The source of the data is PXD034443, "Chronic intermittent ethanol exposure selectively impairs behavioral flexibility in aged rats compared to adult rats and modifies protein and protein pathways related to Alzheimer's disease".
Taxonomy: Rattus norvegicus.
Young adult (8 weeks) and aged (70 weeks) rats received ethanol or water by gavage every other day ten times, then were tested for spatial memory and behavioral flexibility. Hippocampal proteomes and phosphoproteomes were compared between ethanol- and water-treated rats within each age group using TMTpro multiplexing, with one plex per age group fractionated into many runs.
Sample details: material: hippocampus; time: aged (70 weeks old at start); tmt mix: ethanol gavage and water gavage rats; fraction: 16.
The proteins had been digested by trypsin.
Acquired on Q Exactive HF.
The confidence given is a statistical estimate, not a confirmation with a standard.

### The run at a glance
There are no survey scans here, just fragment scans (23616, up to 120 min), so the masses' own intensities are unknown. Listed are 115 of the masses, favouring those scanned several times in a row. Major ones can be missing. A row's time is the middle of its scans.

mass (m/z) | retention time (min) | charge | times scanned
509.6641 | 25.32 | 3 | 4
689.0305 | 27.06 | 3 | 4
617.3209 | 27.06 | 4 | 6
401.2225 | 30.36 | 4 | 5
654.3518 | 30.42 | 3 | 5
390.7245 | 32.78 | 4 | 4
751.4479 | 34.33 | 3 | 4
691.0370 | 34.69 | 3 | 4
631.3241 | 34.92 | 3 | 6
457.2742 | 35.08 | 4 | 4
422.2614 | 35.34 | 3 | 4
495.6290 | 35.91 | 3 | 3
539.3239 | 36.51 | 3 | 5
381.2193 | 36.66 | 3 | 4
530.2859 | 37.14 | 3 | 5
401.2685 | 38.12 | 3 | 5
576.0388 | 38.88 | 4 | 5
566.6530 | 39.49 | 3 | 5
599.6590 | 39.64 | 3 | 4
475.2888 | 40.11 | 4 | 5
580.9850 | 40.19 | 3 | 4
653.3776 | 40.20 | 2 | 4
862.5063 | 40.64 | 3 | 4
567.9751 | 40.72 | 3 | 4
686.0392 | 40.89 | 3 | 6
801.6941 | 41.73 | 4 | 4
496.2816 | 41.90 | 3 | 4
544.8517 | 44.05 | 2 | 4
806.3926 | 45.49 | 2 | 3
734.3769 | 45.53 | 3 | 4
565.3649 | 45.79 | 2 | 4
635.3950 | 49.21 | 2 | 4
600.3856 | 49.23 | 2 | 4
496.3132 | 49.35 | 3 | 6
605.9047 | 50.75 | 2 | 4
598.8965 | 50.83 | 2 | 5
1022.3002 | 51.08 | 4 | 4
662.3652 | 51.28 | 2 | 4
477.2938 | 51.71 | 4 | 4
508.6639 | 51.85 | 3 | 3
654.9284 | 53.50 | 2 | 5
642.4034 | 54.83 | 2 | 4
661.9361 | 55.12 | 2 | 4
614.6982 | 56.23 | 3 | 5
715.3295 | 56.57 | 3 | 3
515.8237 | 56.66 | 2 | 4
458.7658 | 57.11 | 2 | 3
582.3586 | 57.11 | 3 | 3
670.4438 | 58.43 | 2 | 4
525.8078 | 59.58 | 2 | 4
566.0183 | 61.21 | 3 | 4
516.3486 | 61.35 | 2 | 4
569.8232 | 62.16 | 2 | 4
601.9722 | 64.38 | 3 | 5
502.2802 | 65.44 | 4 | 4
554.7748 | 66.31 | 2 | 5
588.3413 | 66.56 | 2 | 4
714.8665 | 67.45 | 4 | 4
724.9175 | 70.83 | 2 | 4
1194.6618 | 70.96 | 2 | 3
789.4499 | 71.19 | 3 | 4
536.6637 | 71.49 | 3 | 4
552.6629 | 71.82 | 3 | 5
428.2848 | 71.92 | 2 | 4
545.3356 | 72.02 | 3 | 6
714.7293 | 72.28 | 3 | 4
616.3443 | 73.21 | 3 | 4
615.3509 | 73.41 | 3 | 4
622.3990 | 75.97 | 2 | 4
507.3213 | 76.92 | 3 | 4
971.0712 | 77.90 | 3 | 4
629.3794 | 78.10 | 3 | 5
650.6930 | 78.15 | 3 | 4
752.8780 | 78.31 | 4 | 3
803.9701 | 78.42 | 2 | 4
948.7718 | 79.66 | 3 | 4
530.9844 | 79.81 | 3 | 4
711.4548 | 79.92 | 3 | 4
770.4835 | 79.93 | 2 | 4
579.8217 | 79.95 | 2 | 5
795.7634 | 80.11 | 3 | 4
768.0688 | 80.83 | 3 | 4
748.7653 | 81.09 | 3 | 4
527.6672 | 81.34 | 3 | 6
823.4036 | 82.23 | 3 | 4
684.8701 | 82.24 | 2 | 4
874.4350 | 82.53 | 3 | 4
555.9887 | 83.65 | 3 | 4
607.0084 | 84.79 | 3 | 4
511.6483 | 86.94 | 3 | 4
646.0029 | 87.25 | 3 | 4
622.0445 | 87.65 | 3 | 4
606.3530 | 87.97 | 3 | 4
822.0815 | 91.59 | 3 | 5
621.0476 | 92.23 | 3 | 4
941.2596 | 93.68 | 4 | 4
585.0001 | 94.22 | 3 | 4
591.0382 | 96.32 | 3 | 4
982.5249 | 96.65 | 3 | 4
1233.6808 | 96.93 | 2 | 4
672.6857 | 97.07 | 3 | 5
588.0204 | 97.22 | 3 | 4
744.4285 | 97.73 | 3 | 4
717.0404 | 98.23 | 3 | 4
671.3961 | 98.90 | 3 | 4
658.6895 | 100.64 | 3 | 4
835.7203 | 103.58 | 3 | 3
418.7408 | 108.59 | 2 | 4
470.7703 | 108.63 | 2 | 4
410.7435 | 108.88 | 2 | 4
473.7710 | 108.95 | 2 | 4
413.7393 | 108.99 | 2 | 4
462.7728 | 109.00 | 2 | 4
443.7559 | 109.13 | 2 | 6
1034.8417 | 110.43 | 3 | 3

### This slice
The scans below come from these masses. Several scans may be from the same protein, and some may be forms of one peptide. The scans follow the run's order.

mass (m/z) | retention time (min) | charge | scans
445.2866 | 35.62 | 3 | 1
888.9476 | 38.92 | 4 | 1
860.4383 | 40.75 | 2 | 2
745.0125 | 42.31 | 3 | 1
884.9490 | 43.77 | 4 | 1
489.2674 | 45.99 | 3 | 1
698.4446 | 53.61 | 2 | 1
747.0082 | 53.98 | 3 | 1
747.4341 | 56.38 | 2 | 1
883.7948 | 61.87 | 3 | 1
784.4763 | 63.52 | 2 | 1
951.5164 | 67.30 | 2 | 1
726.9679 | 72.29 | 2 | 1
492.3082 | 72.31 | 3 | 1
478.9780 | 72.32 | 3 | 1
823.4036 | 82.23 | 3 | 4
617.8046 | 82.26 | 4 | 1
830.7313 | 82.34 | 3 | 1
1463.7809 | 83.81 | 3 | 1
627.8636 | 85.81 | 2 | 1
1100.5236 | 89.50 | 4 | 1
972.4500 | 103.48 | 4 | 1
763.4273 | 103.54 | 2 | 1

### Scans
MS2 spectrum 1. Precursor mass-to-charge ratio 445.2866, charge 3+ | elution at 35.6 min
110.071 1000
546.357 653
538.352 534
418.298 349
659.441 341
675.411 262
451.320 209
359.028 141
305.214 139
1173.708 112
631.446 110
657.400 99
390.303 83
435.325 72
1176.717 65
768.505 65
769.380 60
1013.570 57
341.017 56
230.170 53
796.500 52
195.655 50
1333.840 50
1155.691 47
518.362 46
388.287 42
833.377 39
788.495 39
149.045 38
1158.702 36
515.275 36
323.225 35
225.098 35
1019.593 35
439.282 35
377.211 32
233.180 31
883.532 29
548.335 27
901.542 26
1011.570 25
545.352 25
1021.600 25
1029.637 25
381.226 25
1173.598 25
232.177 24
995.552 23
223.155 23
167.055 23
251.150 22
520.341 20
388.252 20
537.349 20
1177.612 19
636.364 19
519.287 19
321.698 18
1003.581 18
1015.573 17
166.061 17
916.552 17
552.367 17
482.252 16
ID: [+304.2071]-LGALHSK[+304.2071]
ID confidence: medium, 75%
Assigned peaks: imm. H = 110.071, internal LH-CO = 223.155, internal HS = 225.098, internal LH = 251.150, intact tag = 305.214, a(1) = 390.303, b(1) = 418.298, parent-H2O+++ = 439.282, y(1) = 451.320, a(3) = 518.362, y(2)-H2O = 520.341, y(2) = 538.352, b(3) = 546.357, a(4) = 631.446, y(3)-H2O = 657.400, b(4) = 659.441, y(3) = 675.411, a(5) = 768.505, y(4) = 788.495, b(5) = 796.500, b(6) = 883.532, y(6) = 916.552, parent = 1333.840

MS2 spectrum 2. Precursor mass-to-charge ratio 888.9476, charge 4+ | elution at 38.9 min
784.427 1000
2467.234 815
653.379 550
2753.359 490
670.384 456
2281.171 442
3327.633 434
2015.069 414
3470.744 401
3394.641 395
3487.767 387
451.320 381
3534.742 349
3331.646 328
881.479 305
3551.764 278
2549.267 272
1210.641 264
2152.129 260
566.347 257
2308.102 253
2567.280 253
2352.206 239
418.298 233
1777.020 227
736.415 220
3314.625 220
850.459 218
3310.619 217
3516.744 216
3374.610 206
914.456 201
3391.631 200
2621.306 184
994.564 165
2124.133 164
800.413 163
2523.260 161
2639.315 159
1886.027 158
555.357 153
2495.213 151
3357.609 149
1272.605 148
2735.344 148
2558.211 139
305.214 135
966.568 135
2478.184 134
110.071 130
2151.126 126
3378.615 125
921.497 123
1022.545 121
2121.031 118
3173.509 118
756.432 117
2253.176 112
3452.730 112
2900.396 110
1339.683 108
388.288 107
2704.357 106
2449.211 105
ID: [+304.2071]-LHDNPLTDENK[+304.2071]EHEADTANM[+15.9949]SDK[+304.2071]
ID confidence: high, 99%
From: N(alpha)-acetyltransferase 15, NatA auxiliary subunit (Naa15, D3ZD89)
Assigned peaks: imm. H = 110.071, intact tag = 305.214, b(1) = 418.298, y(1) = 451.320, b(2) = 555.357, y(2) = 566.347, y(3) = 653.379, b(3) = 670.384, y(4)-CH4SO = 736.415, a(4) = 756.432, b(4) = 784.427, y(4) = 800.413, y(5)-CH4SO = 850.459, b(5) = 881.479, y(5) = 914.456, y(6)-CH4SO = 921.497, a(6) = 966.568, b(6) = 994.564, y(7)-CH4SO = 1022.545, b(8) = 1210.641, y(9) = 1272.605, b(9) = 1339.683, b(11) = 1886.027, b(12) = 2015.069, a(13) = 2124.133, b(13) = 2152.129, a(14) = 2253.176, b(14) = 2281.171, b(15) = 2352.206, b(16)-H2O = 2449.211, b(16) = 2467.234, y(17)-CH4SO = 2495.213, b(18)-H2O = 2621.306, b(18) = 2639.315, b(19)-H2O = 2735.344, b(19) = 2753.359, b(20) = 2900.396

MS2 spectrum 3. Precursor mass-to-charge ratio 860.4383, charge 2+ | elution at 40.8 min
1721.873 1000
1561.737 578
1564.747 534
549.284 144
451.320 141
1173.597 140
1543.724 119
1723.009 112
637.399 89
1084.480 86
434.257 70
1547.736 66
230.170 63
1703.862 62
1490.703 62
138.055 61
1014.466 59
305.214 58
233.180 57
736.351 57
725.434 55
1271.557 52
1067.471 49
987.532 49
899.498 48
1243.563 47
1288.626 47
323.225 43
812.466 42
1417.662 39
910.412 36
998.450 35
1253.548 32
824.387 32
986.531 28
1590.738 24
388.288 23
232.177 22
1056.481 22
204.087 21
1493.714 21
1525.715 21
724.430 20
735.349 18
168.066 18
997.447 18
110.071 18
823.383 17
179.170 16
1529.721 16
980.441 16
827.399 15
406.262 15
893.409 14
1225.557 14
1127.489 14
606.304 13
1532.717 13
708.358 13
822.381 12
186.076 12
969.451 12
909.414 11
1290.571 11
ID: [+304.2071]-EN[+0.9840]GESSSSWK[+304.2071]
ID confidence: fairly high, 90%
From: calcium/calmodulin-dependent protein kinase (Camk1d, A6JLY7)
Assigned peaks: intact tag = 305.214, a(1) = 406.262, b(1) = 434.257, y(1) = 451.320, b(2) = 549.284, b(3) = 606.304, y(2) = 637.399, y(3) = 724.430, b(4) = 735.349, b(5) = 822.381, b(6) = 909.414

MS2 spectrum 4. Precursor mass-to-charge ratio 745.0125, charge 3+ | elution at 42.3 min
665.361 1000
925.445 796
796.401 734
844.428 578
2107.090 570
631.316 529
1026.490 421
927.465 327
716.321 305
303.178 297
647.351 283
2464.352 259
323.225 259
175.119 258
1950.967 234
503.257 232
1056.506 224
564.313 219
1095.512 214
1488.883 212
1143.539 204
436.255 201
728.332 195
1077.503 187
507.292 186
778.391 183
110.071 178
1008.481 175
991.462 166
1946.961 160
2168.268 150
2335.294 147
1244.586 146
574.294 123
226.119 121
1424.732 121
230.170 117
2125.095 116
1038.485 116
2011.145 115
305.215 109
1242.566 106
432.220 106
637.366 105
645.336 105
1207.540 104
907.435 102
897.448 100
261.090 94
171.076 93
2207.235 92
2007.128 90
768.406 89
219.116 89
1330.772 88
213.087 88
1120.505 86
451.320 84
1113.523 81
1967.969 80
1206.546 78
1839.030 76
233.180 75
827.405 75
ID: [+304.2071]-MAGTMETSEM[+15.9949]VNGAAEQR
ID confidence: high, 99%
From: Spectrin beta chain (Sptbn1, A6JQC5)
Assigned peaks: y(1) = 175.119, internal ME = 261.090, y(2) = 303.178, intact tag = 305.215, y(3) = 432.220, b(1) = 436.255, y(4) = 503.257, b(2) = 507.292, b(3) = 564.313, y(5) = 574.294, y(6) = 631.316, a(4) = 637.366, b(4)-H2O = 647.351, b(4) = 665.361, y(7)-NH3 = 728.332, a(5) = 768.406, b(5)-H2O = 778.391, b(5) = 796.401, y(8)-NH3 = 827.405, y(8) = 844.428, a(6) = 897.448, b(6)-H2O = 907.435, b(6) = 925.445, y(9)-CH4SO = 927.465, y(9) = 991.462, b(7)-H2O = 1008.481, b(7) = 1026.490, y(10)-CH4SO = 1056.506, b(8)-H2O = 1095.512, b(8) = 1113.523, y(10) = 1120.505, y(11)-CH4SO = 1143.539, y(11) = 1207.540, b(9) = 1242.566, y(12)-CH4SO = 1244.586

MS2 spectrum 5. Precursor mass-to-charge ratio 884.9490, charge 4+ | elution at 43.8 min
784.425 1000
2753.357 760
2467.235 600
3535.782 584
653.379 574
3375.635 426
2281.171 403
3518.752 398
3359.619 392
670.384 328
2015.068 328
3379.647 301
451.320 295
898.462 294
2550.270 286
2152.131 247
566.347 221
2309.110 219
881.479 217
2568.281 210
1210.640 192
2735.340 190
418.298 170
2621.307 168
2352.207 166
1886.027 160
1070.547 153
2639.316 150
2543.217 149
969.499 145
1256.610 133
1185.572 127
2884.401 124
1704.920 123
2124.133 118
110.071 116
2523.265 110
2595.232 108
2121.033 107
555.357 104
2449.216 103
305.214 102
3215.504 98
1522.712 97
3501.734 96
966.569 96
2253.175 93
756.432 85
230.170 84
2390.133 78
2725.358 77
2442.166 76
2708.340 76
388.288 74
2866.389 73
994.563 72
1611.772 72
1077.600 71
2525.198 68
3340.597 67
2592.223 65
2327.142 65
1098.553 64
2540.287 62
Relative to scan 2, the neutral mass is about 15.99 Da lighter. Recurring here: that scan's b(14), b(15), b(16), b(18), b(19), y(1), y(2) and y(3). Moved by the same mass: scan 2's b(20) to 2884.401, y(5) to 898.462, y(9) to 1256.610.
ID: [+304.2071]-LHDNPLTDENK[+304.2071]EHEADTANMSDK[+304.2071]
ID confidence: high, 99%
From: N(alpha)-acetyltransferase 15, NatA auxiliary subunit (Naa15, D3ZD89)
Assigned peaks: imm. H = 110.071, intact tag = 305.214, b(1) = 418.298, y(1) = 451.320, b(2) = 555.357, y(2) = 566.347, y(3) = 653.379, b(3) = 670.384, a(4) = 756.432, b(4) = 784.425, b(5) = 881.479, y(5) = 898.462, a(6) = 966.569, y(6) = 969.499, b(6) = 994.563, y(7) = 1070.547, b(7)-H2O = 1077.600, y(8) = 1185.572, b(8) = 1210.640, y(9) = 1256.610, y(11) = 1522.712, b(11) = 1886.027, b(12) = 2015.068, a(13) = 2124.133, b(13) = 2152.131, a(14) = 2253.175, b(14) = 2281.171, y(15) = 2327.142, b(15) = 2352.207, y(16) = 2442.166, b(16)-H2O = 2449.216, b(16) = 2467.235, y(17)-H2O = 2525.198, a(17) = 2540.287, y(17) = 2543.217, b(17)-H2O = 2550.270, b(17) = 2568.281, b(18)-H2O = 2621.307, b(18) = 2639.316, a(19) = 2725.358, b(19)-H2O = 2735.340, b(19) = 2753.357, b(20)-H2O = 2866.389, b(20) = 2884.401

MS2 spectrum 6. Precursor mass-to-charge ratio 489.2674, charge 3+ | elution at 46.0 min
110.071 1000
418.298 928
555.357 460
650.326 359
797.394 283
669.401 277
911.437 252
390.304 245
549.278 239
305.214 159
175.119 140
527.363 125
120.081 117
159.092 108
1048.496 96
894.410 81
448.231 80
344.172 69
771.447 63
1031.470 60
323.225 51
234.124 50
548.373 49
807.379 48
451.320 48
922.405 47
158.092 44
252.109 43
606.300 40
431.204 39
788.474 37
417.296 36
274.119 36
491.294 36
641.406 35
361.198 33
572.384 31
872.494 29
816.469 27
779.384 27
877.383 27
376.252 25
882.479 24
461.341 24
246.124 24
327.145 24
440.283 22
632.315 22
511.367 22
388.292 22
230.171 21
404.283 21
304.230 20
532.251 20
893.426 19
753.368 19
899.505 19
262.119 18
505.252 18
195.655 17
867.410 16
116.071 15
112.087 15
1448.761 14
ID: [+304.2071]-IHNFTTSWR
ID confidence: high, 99%
From: Spectrin beta chain (Sptbn1, A6JQC5)
Assigned peaks: imm. H = 110.071, imm. R-NH3 = 112.087, imm. F = 120.081, y(1)-NH3 = 158.092, imm. W = 159.092, y(1) = 175.119, internal NF-CO = 234.124, internal SW-CO = 246.124, internal HN = 252.109, internal NF = 262.119, internal SW = 274.119, intact tag = 305.214, y(2)-NH3 = 344.172, y(2) = 361.198, a(1) = 390.304, b(1) = 418.298, y(3)-NH3 = 431.204, y(3) = 448.231, a(2) = 527.363, y(4)-NH3 = 532.251, y(4) = 549.278, b(2) = 555.357, y(5)-H2O = 632.315, a(3) = 641.406, y(5) = 650.326, b(3) = 669.401, y(6)-H2O = 779.384, a(4) = 788.474, y(6) = 797.394, b(4) = 816.469, y(7)-H2O = 893.426, y(7)-NH3 = 894.410, b(5)-H2O = 899.505, y(7) = 911.437, y(8)-NH3 = 1031.470, y(8) = 1048.496

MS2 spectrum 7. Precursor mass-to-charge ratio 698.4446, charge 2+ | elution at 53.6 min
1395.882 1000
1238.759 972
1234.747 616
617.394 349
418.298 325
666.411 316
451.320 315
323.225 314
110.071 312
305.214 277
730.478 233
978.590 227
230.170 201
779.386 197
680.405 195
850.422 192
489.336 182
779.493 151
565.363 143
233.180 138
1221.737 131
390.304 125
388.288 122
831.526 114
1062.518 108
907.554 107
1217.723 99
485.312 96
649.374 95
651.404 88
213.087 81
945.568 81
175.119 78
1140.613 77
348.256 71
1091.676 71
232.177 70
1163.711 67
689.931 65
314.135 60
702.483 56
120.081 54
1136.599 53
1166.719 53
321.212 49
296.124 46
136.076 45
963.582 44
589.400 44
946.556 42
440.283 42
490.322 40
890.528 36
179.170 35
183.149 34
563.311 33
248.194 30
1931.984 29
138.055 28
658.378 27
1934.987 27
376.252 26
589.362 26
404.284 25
ID: [+304.2071]-LAQITNK[+304.2071]
ID confidence: high, 99%
From: Intraflagellar transport 52 (Ift52, D4A5T7)
Assigned peaks: intact tag = 305.214, a(1) = 390.304, b(1) = 418.298, y(1) = 451.320, b(2) = 489.336, y(2) = 565.363, a(3) = 589.400, b(3) = 617.394, y(3) = 666.411, parent-NH3++ = 689.931, a(4) = 702.483, b(4) = 730.478, y(4) = 779.493, b(5) = 831.526, y(5)-NH3 = 890.528, y(5) = 907.554, b(6) = 945.568, y(6) = 978.590, parent = 1395.882

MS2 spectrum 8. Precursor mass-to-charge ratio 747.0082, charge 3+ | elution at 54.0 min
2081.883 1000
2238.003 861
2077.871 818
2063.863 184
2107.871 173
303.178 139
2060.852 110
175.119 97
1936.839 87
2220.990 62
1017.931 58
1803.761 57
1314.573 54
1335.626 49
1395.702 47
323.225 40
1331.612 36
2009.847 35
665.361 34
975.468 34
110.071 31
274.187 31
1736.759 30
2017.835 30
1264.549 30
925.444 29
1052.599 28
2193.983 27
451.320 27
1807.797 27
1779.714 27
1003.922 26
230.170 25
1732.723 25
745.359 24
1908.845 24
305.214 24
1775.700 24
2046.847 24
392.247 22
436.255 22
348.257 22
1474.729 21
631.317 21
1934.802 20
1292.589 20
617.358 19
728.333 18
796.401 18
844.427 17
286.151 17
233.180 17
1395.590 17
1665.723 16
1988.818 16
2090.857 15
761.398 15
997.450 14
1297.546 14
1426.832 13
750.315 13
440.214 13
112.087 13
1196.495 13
Compared with scan 4, this peptide measures about 5.99 Da heavier. Shared peaks include that scan's b(1), b(4), b(5), y(1), y(2), y(6) and y(8).
ID: [+304.2071]-MAGTMETSEMVNGAAEQR plus a sodium ion in place of a proton (+21.982 Da), site not determined
ID confidence: fairly high, 90%
From: Spectrin beta chain (Sptbn1, A6JQC5)
Assigned peaks: imm. R-NH3 = 112.087, y(1) = 175.119, y(2)-NH3 = 286.151, y(2) = 303.178, intact tag = 305.214, b(1) = 436.255, y(6) = 631.317, b(4) = 665.361, y(7)-NH3 = 728.333, y(7) = 745.359, b(5) = 796.401, y(8) = 844.427, y(9) = 975.468, b(9) = 1264.549, y(12) = 1292.589, b(10) = 1395.590, b(13) = 1665.723, y(16) = 1732.723, b(14) = 1736.759, y(17) = 1803.761, b(15) = 1807.797, a(16) = 1908.845, b(16) = 1936.839

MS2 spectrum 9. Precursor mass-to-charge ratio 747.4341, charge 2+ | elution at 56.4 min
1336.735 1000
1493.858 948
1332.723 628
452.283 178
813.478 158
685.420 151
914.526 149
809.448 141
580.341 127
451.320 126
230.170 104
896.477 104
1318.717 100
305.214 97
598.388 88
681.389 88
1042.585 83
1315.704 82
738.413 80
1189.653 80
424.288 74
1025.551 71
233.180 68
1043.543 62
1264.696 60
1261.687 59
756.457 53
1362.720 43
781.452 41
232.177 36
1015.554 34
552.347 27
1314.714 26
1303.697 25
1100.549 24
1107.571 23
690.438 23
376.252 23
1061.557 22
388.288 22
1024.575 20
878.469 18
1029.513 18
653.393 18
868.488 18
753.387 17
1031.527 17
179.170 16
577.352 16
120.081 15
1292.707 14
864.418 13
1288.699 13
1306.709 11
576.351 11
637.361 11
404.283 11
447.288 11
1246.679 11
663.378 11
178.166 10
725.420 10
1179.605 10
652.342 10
ID: [+304.2071]-FQTGASFK[+304.2071]
ID confidence: high, 99%
From: Isoform XA of Plasma membrane calcium-transporting ATPase 4 (Atp2b4, Q64542-2)
Assigned peaks: imm. F = 120.081, intact tag = 305.214, a(1) = 424.288, y(1) = 451.320, b(1) = 452.283, a(2) = 552.347, b(2) = 580.341, y(2) = 598.388, a(3) = 653.393, b(3)-H2O = 663.378, b(3) = 681.389, y(3) = 685.420, b(4) = 738.413, y(4) = 756.457, a(5) = 781.452, b(5) = 809.448, y(5) = 813.478, a(6) = 868.488, b(6)-H2O = 878.469, b(6) = 896.477, y(6) = 914.526, a(7) = 1015.554, y(7)-H2O = 1024.575, y(7) = 1042.585, b(7) = 1043.543, parent = 1493.858

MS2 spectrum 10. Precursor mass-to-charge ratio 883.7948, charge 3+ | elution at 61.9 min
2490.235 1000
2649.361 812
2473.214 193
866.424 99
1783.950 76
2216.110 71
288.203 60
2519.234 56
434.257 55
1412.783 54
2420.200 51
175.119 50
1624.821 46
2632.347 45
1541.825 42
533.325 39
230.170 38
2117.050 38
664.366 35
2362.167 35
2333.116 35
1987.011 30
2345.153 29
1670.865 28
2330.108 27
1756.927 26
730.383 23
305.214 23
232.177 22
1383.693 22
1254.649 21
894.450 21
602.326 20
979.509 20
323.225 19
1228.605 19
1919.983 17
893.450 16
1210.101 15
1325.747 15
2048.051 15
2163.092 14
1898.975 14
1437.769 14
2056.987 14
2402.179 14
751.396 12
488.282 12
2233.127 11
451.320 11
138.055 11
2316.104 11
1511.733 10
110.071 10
ID: [+304.2071]-EVMSDLEESK[+304.2071]YQNAELR
ID confidence: high, 99%
From: AMP deaminase 2 (Ampd2, Q02356)
Assigned peaks: y(1) = 175.119, y(2) = 288.203, intact tag = 305.214, b(1) = 434.257, y(4) = 488.282, b(2) = 533.325, y(5) = 602.326, b(3) = 664.366, y(6) = 730.383, b(4) = 751.396, b(5) = 866.424, y(7) = 893.450, b(6) = 979.509, y(8) = 1325.747, y(9) = 1412.783, y(10) = 1541.825, y(11) = 1670.865, b(10) = 1756.927, y(12) = 1783.950, y(13) = 1898.975, b(11) = 1919.983, b(12) = 2048.051, y(15) = 2117.050, y(16) = 2216.110, b(14) = 2233.127, b(15)-NH3 = 2345.153, b(15) = 2362.167, parent = 2649.361

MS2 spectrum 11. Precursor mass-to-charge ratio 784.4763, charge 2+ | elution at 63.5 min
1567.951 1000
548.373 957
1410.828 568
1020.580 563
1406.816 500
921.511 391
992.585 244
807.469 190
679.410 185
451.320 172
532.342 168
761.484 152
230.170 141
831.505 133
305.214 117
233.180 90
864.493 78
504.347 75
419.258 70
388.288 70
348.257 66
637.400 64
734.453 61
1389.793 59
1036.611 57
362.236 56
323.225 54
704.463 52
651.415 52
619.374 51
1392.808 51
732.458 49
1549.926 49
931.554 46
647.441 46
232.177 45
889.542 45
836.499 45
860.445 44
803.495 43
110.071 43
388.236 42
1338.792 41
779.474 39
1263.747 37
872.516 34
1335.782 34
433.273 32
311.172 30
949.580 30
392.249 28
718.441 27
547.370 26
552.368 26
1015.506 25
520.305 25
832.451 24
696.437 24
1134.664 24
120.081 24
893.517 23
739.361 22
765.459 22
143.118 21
ID: [+304.2071]-GGLFQGGVPK[+304.2071]
ID confidence: high, 99%
From: WAS/WASL interacting protein family, member 2 (Wipf2, D3ZUD3)
Assigned peaks: imm. F = 120.081, intact tag = 305.214, internal GGVP = 311.172, b(1) = 362.236, b(2) = 419.258, y(1) = 451.320, a(3) = 504.347, b(3) = 532.342, y(2) = 548.373, y(3) = 647.441, a(4) = 651.415, b(4) = 679.410, y(4) = 704.463, y(5) = 761.484, a(5) = 779.474, b(5) = 807.469, a(6) = 836.499, b(6) = 864.493, y(6)-NH3 = 872.516, y(6) = 889.542, a(7) = 893.517, b(7) = 921.511, a(8) = 992.585, b(8) = 1020.580, y(7) = 1036.611, parent = 1567.951

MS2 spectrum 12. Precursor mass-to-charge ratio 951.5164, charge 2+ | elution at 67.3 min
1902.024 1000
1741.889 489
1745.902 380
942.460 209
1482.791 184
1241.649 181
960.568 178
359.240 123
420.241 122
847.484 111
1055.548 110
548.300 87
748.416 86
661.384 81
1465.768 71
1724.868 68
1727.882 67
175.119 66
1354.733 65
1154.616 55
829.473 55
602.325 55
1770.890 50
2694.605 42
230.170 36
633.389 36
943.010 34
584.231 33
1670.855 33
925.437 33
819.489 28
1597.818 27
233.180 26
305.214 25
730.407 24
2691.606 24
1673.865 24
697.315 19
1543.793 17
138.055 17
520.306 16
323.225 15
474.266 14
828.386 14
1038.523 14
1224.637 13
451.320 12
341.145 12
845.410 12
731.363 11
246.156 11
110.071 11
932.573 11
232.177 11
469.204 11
ID: [+304.2071]-DQISVLPNEQDLAR
ID confidence: high, 99%
From: C-Jun-amino-terminal kinase-interacting protein 4 (Spag9, A0A0G2K6E8)
Assigned peaks: y(1) = 175.119, y(2) = 246.156, intact tag = 305.214, internal PNE = 341.145, y(3) = 359.240, b(1) = 420.241, internal PNEQ = 469.204, y(4) = 474.266, a(2) = 520.306, b(2) = 548.300, internal PNEQD = 584.231, y(5) = 602.325, a(3) = 633.389, b(3) = 661.384, internal PNEQDL = 697.315, b(4)-H2O = 730.407, y(6) = 731.363, b(4) = 748.416, a(5) = 819.489, y(7)-NH3 = 828.386, b(5)-H2O = 829.473, y(7) = 845.410, b(5) = 847.484, y(8)-NH3 = 925.437, a(6) = 932.573, y(8) = 942.460, parent-NH3++ = 943.010, b(6) = 960.568, y(9)-NH3 = 1038.523, y(9) = 1055.548, y(10) = 1154.616, y(11) = 1241.649, y(12) = 1354.733, y(13)-NH3 = 1465.768, y(13) = 1482.791, b(11) = 1543.793, parent = 1902.024

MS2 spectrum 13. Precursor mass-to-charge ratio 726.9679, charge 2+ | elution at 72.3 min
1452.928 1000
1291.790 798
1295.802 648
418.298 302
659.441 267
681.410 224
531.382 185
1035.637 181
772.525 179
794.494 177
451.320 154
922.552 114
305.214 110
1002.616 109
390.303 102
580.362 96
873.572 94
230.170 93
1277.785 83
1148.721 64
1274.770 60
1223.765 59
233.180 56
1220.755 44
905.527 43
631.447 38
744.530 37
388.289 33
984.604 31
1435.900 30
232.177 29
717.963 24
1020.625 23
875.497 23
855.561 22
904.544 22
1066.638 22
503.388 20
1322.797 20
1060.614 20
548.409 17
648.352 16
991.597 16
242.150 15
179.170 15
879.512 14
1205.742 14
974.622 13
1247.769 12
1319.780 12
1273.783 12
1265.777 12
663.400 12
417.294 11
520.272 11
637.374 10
ID: [+304.2071]-LLQLTEK[+304.2071]
ID confidence: high, 99%
From: Spectrin beta chain (Sptbn1, A6JQC5)
Assigned peaks: internal LQ = 242.150, intact tag = 305.214, a(1) = 390.303, b(1) = 418.298, y(1) = 451.320, a(2) = 503.388, b(2) = 531.382, y(2) = 580.362, a(3) = 631.447, b(3) = 659.441, y(3)-H2O = 663.400, y(3) = 681.410, parent-H2O++ = 717.963, a(4) = 744.530, b(4) = 772.525, y(4) = 794.494, b(5)-H2O = 855.561, b(5) = 873.572, y(5)-H2O = 904.544, y(5)-NH3 = 905.527, y(5) = 922.552, a(6) = 974.622, b(6)-H2O = 984.604, b(6) = 1002.616, y(6) = 1035.637, parent = 1452.928

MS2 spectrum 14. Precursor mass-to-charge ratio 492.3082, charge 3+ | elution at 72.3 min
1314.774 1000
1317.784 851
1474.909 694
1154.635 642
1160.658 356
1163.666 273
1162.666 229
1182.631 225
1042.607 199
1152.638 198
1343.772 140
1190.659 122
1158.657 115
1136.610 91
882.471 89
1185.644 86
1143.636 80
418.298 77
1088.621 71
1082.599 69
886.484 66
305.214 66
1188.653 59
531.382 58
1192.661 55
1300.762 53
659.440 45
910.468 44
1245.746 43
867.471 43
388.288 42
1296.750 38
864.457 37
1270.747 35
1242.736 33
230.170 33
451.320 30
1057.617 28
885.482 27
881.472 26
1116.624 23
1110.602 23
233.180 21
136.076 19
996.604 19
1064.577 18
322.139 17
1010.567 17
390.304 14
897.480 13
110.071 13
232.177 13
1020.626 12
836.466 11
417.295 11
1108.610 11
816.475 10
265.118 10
ID: no peptide assigned

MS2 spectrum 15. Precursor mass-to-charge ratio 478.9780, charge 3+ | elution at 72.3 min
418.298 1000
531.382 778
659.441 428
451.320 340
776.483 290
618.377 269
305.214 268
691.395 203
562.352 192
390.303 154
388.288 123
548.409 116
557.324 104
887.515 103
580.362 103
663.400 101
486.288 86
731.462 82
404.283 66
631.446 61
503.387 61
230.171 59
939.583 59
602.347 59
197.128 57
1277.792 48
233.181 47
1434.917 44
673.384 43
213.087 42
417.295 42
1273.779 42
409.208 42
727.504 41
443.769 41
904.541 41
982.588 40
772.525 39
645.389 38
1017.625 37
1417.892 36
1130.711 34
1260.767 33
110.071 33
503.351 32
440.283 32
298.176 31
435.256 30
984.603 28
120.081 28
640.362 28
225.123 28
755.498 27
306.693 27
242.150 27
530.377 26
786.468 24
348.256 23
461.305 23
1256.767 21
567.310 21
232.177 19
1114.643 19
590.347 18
Relative to scan 13, this peptide measures about 18.01 Da lighter. Recurring here: scan 13's b(1), b(2), b(3), b(4), y(1) and y(2). Moved by the same mass: scan 13's b(6) to 984.603, y(3) to 663.400, y(4) to 776.483, y(5) to 904.541, y(6) to 1017.625.
ID: [+304.2071]-LLQLT[-18.0106]EK[+304.2071]
ID confidence: fairly high, 85%
From: Spectrin beta chain (Sptbn1, A6JQC5)
Assigned peaks: internal LT[-18.0106] = 197.128, internal T[-18.0106]E = 213.087, internal LQ = 242.150, intact tag = 305.214, a(1) = 390.303, b(1) = 418.298, y(5)-H2O++ = 443.769, y(1) = 451.320, a(2) = 503.387, b(2) = 531.382, y(2)-H2O = 562.352, y(2) = 580.362, a(3) = 631.446, y(3)-H2O = 645.389, b(3) = 659.441, y(3) = 663.400, b(4)-NH3 = 755.498, b(4) = 772.525, y(4) = 776.483, y(5)-NH3 = 887.515, y(5) = 904.541, b(6) = 984.603, y(6) = 1017.625, parent = 1434.917

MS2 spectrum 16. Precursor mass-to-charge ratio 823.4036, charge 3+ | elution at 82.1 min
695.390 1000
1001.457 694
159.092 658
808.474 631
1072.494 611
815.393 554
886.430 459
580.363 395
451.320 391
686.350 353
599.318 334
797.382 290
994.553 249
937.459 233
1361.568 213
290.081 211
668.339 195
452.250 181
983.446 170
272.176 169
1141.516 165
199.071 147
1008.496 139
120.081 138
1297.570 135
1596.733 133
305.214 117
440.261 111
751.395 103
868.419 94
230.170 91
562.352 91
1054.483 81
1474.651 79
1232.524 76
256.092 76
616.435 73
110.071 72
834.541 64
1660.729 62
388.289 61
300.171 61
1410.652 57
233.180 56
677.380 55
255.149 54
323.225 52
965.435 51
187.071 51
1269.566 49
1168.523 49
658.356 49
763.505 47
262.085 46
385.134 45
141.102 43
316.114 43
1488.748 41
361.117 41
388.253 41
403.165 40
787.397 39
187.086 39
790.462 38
ID: [+304.2071]-M[+15.9949]FSEADAC[+57.0215]ELWIDEK[+304.2071]
ID confidence: high, 99%
From: Spectrin beta chain (Sptbn1, A6JQC5)
Assigned peaks: imm. F = 120.081, imm. W = 159.092, internal AD = 187.071, internal C[+57.0215]E-CO = 262.085, internal LW-CO = 272.176, internal C[+57.0215]E = 290.081, internal LW = 300.171, intact tag = 305.214, internal EAD = 316.114, internal AC[+57.0215]E = 361.117, internal C[+57.0215]EL = 403.165, y(1) = 451.320, b(1) = 452.250, y(2)-H2O = 562.352, y(2) = 580.363, b(2) = 599.318, a(3) = 658.356, b(3)-H2O = 668.339, y(3)-H2O = 677.380, b(3) = 686.350, y(3) = 695.390, b(4)-CH4SO = 751.395, a(4) = 787.397, y(4)-H2O = 790.462, b(4)-H2O = 797.382, y(4) = 808.474, b(4) = 815.393, b(5)-H2O = 868.419, b(5) = 886.430, b(6)-CH4SO = 937.459, b(6)-H2O = 983.446, y(5) = 994.553, b(6) = 1001.457, b(7)-CH4SO = 1008.496, b(7)-H2O = 1054.483, b(7) = 1072.494, b(8)-CH4SO = 1168.523, b(8) = 1232.524, b(9)-CH4SO = 1297.570, b(9) = 1361.568, b(10)-CH4SO = 1410.652, b(10) = 1474.651, b(11)-CH4SO = 1596.733, b(11) = 1660.729

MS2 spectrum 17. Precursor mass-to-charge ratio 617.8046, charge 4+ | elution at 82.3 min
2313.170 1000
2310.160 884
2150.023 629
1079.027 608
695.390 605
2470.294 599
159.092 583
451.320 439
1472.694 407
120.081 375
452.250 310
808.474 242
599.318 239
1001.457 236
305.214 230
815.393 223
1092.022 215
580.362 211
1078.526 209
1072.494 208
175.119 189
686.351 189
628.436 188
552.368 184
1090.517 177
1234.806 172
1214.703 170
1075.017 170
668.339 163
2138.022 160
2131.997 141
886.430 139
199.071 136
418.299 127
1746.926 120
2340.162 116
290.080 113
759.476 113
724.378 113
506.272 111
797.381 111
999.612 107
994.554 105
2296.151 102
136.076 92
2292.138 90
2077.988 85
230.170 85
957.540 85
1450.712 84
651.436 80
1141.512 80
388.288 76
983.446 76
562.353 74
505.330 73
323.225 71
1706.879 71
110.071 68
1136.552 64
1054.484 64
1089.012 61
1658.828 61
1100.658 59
Same neutral mass as scan 16, at another charge and at about the same time. Shared peaks include that scan's b(5), b(6), b(7), y(1), y(2), y(3), y(4) and y(5).
ID: [+304.2071]-M[+15.9949]FSEADAC[+57.0215]ELWIDEK[+304.2071]
ID confidence: high, 99%
From: Spectrin beta chain (Sptbn1, A6JQC5)
Assigned peaks: imm. F = 120.081, imm. W = 159.092, intact tag = 305.214, y(1) = 451.320, b(1) = 452.250, y(2)-H2O = 562.353, y(2) = 580.362, b(2) = 599.318, b(3)-H2O = 668.339, b(3) = 686.351, y(3) = 695.390, b(4)-H2O = 797.381, y(4) = 808.474, b(4) = 815.393, b(5) = 886.430, b(6)-H2O = 983.446, y(5) = 994.554, b(6) = 1001.457, b(7)-H2O = 1054.484, b(7) = 1072.494, y(9)-NH3 = 1450.712

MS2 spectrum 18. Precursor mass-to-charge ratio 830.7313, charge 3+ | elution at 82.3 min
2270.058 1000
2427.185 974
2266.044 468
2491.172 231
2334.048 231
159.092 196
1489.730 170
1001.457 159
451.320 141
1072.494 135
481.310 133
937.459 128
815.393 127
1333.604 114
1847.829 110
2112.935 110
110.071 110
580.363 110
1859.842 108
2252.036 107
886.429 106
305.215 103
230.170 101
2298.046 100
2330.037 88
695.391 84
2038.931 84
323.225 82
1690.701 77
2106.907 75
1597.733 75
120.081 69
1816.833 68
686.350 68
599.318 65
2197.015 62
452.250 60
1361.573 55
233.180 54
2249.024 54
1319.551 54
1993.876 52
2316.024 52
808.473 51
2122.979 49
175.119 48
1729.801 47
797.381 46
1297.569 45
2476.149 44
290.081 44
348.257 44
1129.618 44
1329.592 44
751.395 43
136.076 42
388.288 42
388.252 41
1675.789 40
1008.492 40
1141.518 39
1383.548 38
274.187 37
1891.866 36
Relative to scan 17, the neutral mass is about 21.98 Da heavier. The peaks in common include that scan's b(4), b(5), b(6), b(7), y(1), y(2), y(3) and y(4).
ID: [+304.2071]-M[+15.9949]FSEADAC[+57.0215]ELWIDEK[+304.2071] and a sodium ion in place of a proton (+21.982 Da), position not fixed by the fragments
ID confidence: fairly high, 90%
From: Spectrin beta chain (Sptbn1, A6JQC5)
Assigned peaks: imm. F = 120.081, imm. W = 159.092, intact tag = 305.215, y(1) = 451.320, b(1) = 452.250, y(2) = 580.363, b(2) = 599.318, b(3) = 686.350, y(3) = 695.391, b(4)-CH4SO = 751.395, b(4)-H2O = 797.381, y(4) = 808.473, b(4) = 815.393, b(5) = 886.429, b(6)-CH4SO = 937.459, b(6) = 1001.457, b(7)-CH4SO = 1008.492, b(7) = 1072.494, b(9)-CH4SO = 1319.551, b(9) = 1383.548, y(9) = 1489.730, y(11) = 1675.789, y(13) = 1891.866, y(14) = 2038.931

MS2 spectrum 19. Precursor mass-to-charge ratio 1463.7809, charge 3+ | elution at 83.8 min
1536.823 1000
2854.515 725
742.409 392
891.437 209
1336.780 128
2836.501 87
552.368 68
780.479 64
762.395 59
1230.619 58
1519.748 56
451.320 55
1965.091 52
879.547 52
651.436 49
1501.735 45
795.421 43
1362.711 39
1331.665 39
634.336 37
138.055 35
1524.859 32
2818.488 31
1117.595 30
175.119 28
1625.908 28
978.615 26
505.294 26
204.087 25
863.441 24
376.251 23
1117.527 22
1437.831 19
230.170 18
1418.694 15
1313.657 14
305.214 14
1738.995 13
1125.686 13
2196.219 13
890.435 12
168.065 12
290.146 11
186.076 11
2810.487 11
ID: none found

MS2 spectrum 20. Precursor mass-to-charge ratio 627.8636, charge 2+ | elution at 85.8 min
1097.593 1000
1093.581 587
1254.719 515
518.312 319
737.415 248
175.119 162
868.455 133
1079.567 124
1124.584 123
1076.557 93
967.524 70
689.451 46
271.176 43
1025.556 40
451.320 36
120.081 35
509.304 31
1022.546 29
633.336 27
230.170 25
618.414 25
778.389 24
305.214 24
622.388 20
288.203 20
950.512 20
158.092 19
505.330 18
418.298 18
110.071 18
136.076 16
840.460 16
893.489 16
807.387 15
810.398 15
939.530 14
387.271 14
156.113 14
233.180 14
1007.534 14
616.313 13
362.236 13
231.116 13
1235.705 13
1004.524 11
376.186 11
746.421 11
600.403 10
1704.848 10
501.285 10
ID: [+304.2071]-GFLDMVIR
ID confidence: high, 99%
From: UDP-N-acetylhexosamine pyrophosphorylase-like protein 1 (Uap1l1, B5DEH4)
Assigned peaks: imm. F = 120.081, y(1)-NH3 = 158.092, y(1) = 175.119, y(2)-NH3 = 271.176, y(2) = 288.203, intact tag = 305.214, b(1) = 362.236, internal FLD = 376.186, y(3) = 387.271, y(4)-NH3 = 501.285, b(2) = 509.304, y(4) = 518.312, y(5)-NH3 = 616.313, b(3) = 622.388, y(5) = 633.336, b(4) = 737.415, y(6) = 746.421, a(5) = 840.460, b(5) = 868.455, y(7) = 893.489, a(6) = 939.530, b(6) = 967.524, parent = 1254.719

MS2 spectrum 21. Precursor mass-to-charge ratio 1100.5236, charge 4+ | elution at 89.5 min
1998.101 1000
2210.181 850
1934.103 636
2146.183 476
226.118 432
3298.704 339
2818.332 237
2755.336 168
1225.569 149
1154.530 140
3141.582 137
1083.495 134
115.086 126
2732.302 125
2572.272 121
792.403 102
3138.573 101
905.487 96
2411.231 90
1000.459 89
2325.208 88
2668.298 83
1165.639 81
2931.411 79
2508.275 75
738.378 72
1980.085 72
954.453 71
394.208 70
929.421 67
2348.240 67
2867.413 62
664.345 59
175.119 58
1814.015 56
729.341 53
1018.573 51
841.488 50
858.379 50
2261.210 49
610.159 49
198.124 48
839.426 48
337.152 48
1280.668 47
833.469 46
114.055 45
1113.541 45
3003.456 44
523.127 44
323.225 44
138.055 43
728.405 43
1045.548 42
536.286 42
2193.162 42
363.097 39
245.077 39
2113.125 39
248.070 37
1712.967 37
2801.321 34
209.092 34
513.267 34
ID: [+42.0106]-AEPQPASSGLTDEAALSC[+57.0215]C[+57.0215]SDPDPSTK[+304.2071]DFLLQQTM[+15.9949]LR
ID confidence: high, 99%
From: Lactoylglutathione lyase (Glo1, Q6P7Q4)
Assigned peaks: b(1) = 114.055, y(1) = 175.119, internal C[+57.0215]SD = 363.097, internal PQPA = 394.208, internal PASSGL = 513.267, internal C[+57.0215]C[+57.0215]SD = 523.127, y(4) = 536.286, y(5) = 664.345, y(6)-CH4SO = 728.405, y(6) = 792.403, internal PSTK[+304.2071]D = 833.469, y(7)-CH4SO = 841.488, y(7) = 905.487, y(8) = 1018.573, y(9) = 1165.639, y(10) = 1280.668, y(11) = 1712.967, y(12) = 1814.015, y(14)-CH4SO = 1934.103, y(14)-H2O = 1980.085, y(14) = 1998.101, y(15) = 2113.125, y(16)-CH4SO = 2146.183, y(16)-NH3 = 2193.162, y(16) = 2210.181, y(17)-CH4SO = 2261.210, y(17) = 2325.208, y(18)-CH4SO = 2348.240, y(19)-CH4SO = 2508.275, y(19) = 2572.272, y(20)-CH4SO = 2668.298, y(20) = 2732.302, y(21)-CH4SO = 2755.336, y(21)-H2O = 2801.321, y(23) = 3003.456

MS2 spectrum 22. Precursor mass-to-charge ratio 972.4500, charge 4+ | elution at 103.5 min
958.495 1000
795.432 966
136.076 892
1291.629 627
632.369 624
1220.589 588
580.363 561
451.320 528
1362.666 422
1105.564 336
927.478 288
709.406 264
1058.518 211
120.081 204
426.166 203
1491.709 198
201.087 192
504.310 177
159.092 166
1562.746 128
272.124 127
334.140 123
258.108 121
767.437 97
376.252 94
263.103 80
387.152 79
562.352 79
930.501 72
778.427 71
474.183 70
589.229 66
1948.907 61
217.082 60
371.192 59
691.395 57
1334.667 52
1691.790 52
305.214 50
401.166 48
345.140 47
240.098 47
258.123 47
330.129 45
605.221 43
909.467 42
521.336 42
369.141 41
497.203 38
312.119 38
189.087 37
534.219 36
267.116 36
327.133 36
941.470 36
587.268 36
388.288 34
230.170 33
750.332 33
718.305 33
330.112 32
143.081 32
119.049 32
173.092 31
ID: [+304.2071]-AQQYYFDAAEAEAWMSEQELYMMSEEK[+304.2071]
ID confidence: high, 99%
From: Spectrin beta chain (Sptbn1, A6JQC5)
Assigned peaks: imm. F = 120.081, imm. Y = 136.076, internal AA = 143.081, imm. W = 159.092, internal AE-CO = 173.092, internal SE-CO = 189.087, internal AE = 201.087, internal SE = 217.082, internal EQ-H2O = 240.098, internal EQ = 258.108, internal AW = 258.123, internal FD = 263.103, internal AAE = 272.124, intact tag = 305.214, internal EAE-H2O = 312.119, internal YY = 327.133, internal EAE = 330.129, internal FDA = 334.140, internal SEQ = 345.140, internal EQE-H2O = 369.141, internal QEL = 371.192, b(1) = 376.252, internal EQE = 387.152, internal AEAE = 401.166, internal YFD = 426.166, y(1) = 451.320, internal SEQE = 474.183, internal YFDA = 497.203, b(2) = 504.310, y(2)-H2O = 562.352, y(2) = 580.363, internal YYFD = 589.229, b(3) = 632.369, y(3)-H2O = 691.395, y(3) = 709.406, a(4) = 767.437, y(4)-H2O = 778.427, b(4) = 795.432, y(5)-H2O = 909.467, y(5) = 927.478, a(5) = 930.501, b(5)-NH3 = 941.470, b(5) = 958.495, y(6) = 1058.518, b(6) = 1105.564, b(7) = 1220.589, b(8) = 1291.629, y(8) = 1334.667, b(9) = 1362.666, b(10) = 1491.709, b(11) = 1562.746, b(12) = 1691.790, b(14) = 1948.907

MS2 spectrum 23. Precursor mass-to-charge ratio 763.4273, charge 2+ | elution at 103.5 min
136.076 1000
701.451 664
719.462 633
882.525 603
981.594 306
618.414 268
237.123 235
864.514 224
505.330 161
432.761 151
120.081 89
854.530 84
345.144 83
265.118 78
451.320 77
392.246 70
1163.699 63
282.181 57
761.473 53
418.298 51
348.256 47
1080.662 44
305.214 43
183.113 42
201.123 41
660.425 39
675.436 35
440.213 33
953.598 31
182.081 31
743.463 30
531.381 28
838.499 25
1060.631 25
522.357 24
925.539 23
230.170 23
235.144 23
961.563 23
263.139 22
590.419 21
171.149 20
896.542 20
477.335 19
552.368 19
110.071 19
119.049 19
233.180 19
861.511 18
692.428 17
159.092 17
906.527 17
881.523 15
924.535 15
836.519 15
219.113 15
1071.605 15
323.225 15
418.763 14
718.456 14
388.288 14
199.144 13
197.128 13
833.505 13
ID: [+304.2071]-SIITYVVTYY
ID confidence: high, 99%
From: Spectrin beta chain (Sptbn1, A6JQC5)
Assigned peaks: imm. Y = 136.076, internal VV-CO = 171.149, y(1) = 182.081, internal VT-H2O = 183.113, internal VV = 199.144, internal VT = 201.123, internal YV-CO = 235.144, internal TY-CO = 237.123, internal YV = 263.139, internal TY = 265.118, intact tag = 305.214, y(2) = 345.144, b(1) = 392.246, a(2) = 477.335, b(2) = 505.330, a(3) = 590.419, b(3) = 618.414, b(4)-H2O = 701.451, b(4) = 719.462, a(5) = 854.530, b(5)-H2O = 864.514, b(5) = 882.525, a(6) = 953.598, b(6) = 981.594, b(7) = 1080.662, b(8)-H2O = 1163.699

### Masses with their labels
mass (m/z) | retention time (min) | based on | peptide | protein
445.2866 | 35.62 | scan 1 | [+304.2071]-LGALHSK[+304.2071] (uncertain) | -
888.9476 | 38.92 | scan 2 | [+304.2071]-LHDNPLTDENK[+304.2071]EHEADTANM[+15.9949]SDK[+304.2071] | Naa15
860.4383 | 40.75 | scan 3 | [+304.2071]-EN[+0.9840]GESSSSWK[+304.2071] | Camk1d
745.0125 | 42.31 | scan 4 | [+304.2071]-MAGTMETSEM[+15.9949]VNGAAEQR | Sptbn1
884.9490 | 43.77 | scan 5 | [+304.2071]-LHDNPLTDENK[+304.2071]EHEADTANMSDK[+304.2071] | Naa15
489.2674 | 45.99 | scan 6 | [+304.2071]-IHNFTTSWR | Sptbn1
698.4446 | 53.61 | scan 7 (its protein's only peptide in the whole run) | [+304.2071]-LAQITNK[+304.2071] | Ift52 (rests on one peptide)
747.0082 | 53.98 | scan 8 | [+304.2071]-MAGTMETSEMVNGAAEQR with a sodium ion in place of a proton (+21.982 Da); the site is not settled | Sptbn1
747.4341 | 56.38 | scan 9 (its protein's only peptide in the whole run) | [+304.2071]-FQTGASFK[+304.2071] | Atp2b4 (rests on one peptide)
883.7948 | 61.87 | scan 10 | [+304.2071]-EVMSDLEESK[+304.2071]YQNAELR | Ampd2
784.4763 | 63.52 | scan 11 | [+304.2071]-GGLFQGGVPK[+304.2071] | Wipf2
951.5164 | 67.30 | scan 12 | [+304.2071]-DQISVLPNEQDLAR | Spag9
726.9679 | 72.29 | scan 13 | [+304.2071]-LLQLTEK[+304.2071] | Sptbn1
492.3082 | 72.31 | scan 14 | unlabelled | -
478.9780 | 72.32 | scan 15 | [+304.2071]-LLQLT[-18.0106]EK[+304.2071] | Sptbn1
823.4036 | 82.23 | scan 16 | [+304.2071]-M[+15.9949]FSEADAC[+57.0215]ELWIDEK[+304.2071] | Sptbn1
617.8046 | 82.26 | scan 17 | [+304.2071]-M[+15.9949]FSEADAC[+57.0215]ELWIDEK[+304.2071] | Sptbn1
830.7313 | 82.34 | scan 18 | [+304.2071]-M[+15.9949]FSEADAC[+57.0215]ELWIDEK[+304.2071] with a sodium ion in place of a proton (+21.982 Da); the site is not settled | Sptbn1
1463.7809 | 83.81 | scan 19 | unlabelled | -
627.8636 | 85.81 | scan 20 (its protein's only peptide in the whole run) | [+304.2071]-GFLDMVIR | Uap1l1 (rests on one peptide)
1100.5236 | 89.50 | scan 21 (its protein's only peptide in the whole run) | [+42.0106]-AEPQPASSGLTDEAALSC[+57.0215]C[+57.0215]SDPDPSTK[+304.2071]DFLLQQTM[+15.9949]LR | Glo1 (rests on one peptide)
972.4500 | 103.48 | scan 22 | [+304.2071]-AQQYYFDAAEAEAWMSEQELYMMSEEK[+304.2071] | Sptbn1
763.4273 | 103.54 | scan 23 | [+304.2071]-SIITYVVTYY | Sptbn1

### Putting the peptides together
- Scans 4, 6, 8, 13, 15, 16, 17, 18, 22 and 23: 6 peptides of Spectrin beta chain (Sptbn1, A6JQC5). These scans cover residues 195-203, 265-274, 854-868, 1594-1620, 1992-1998 and 2140-2157 of its 2363 residues.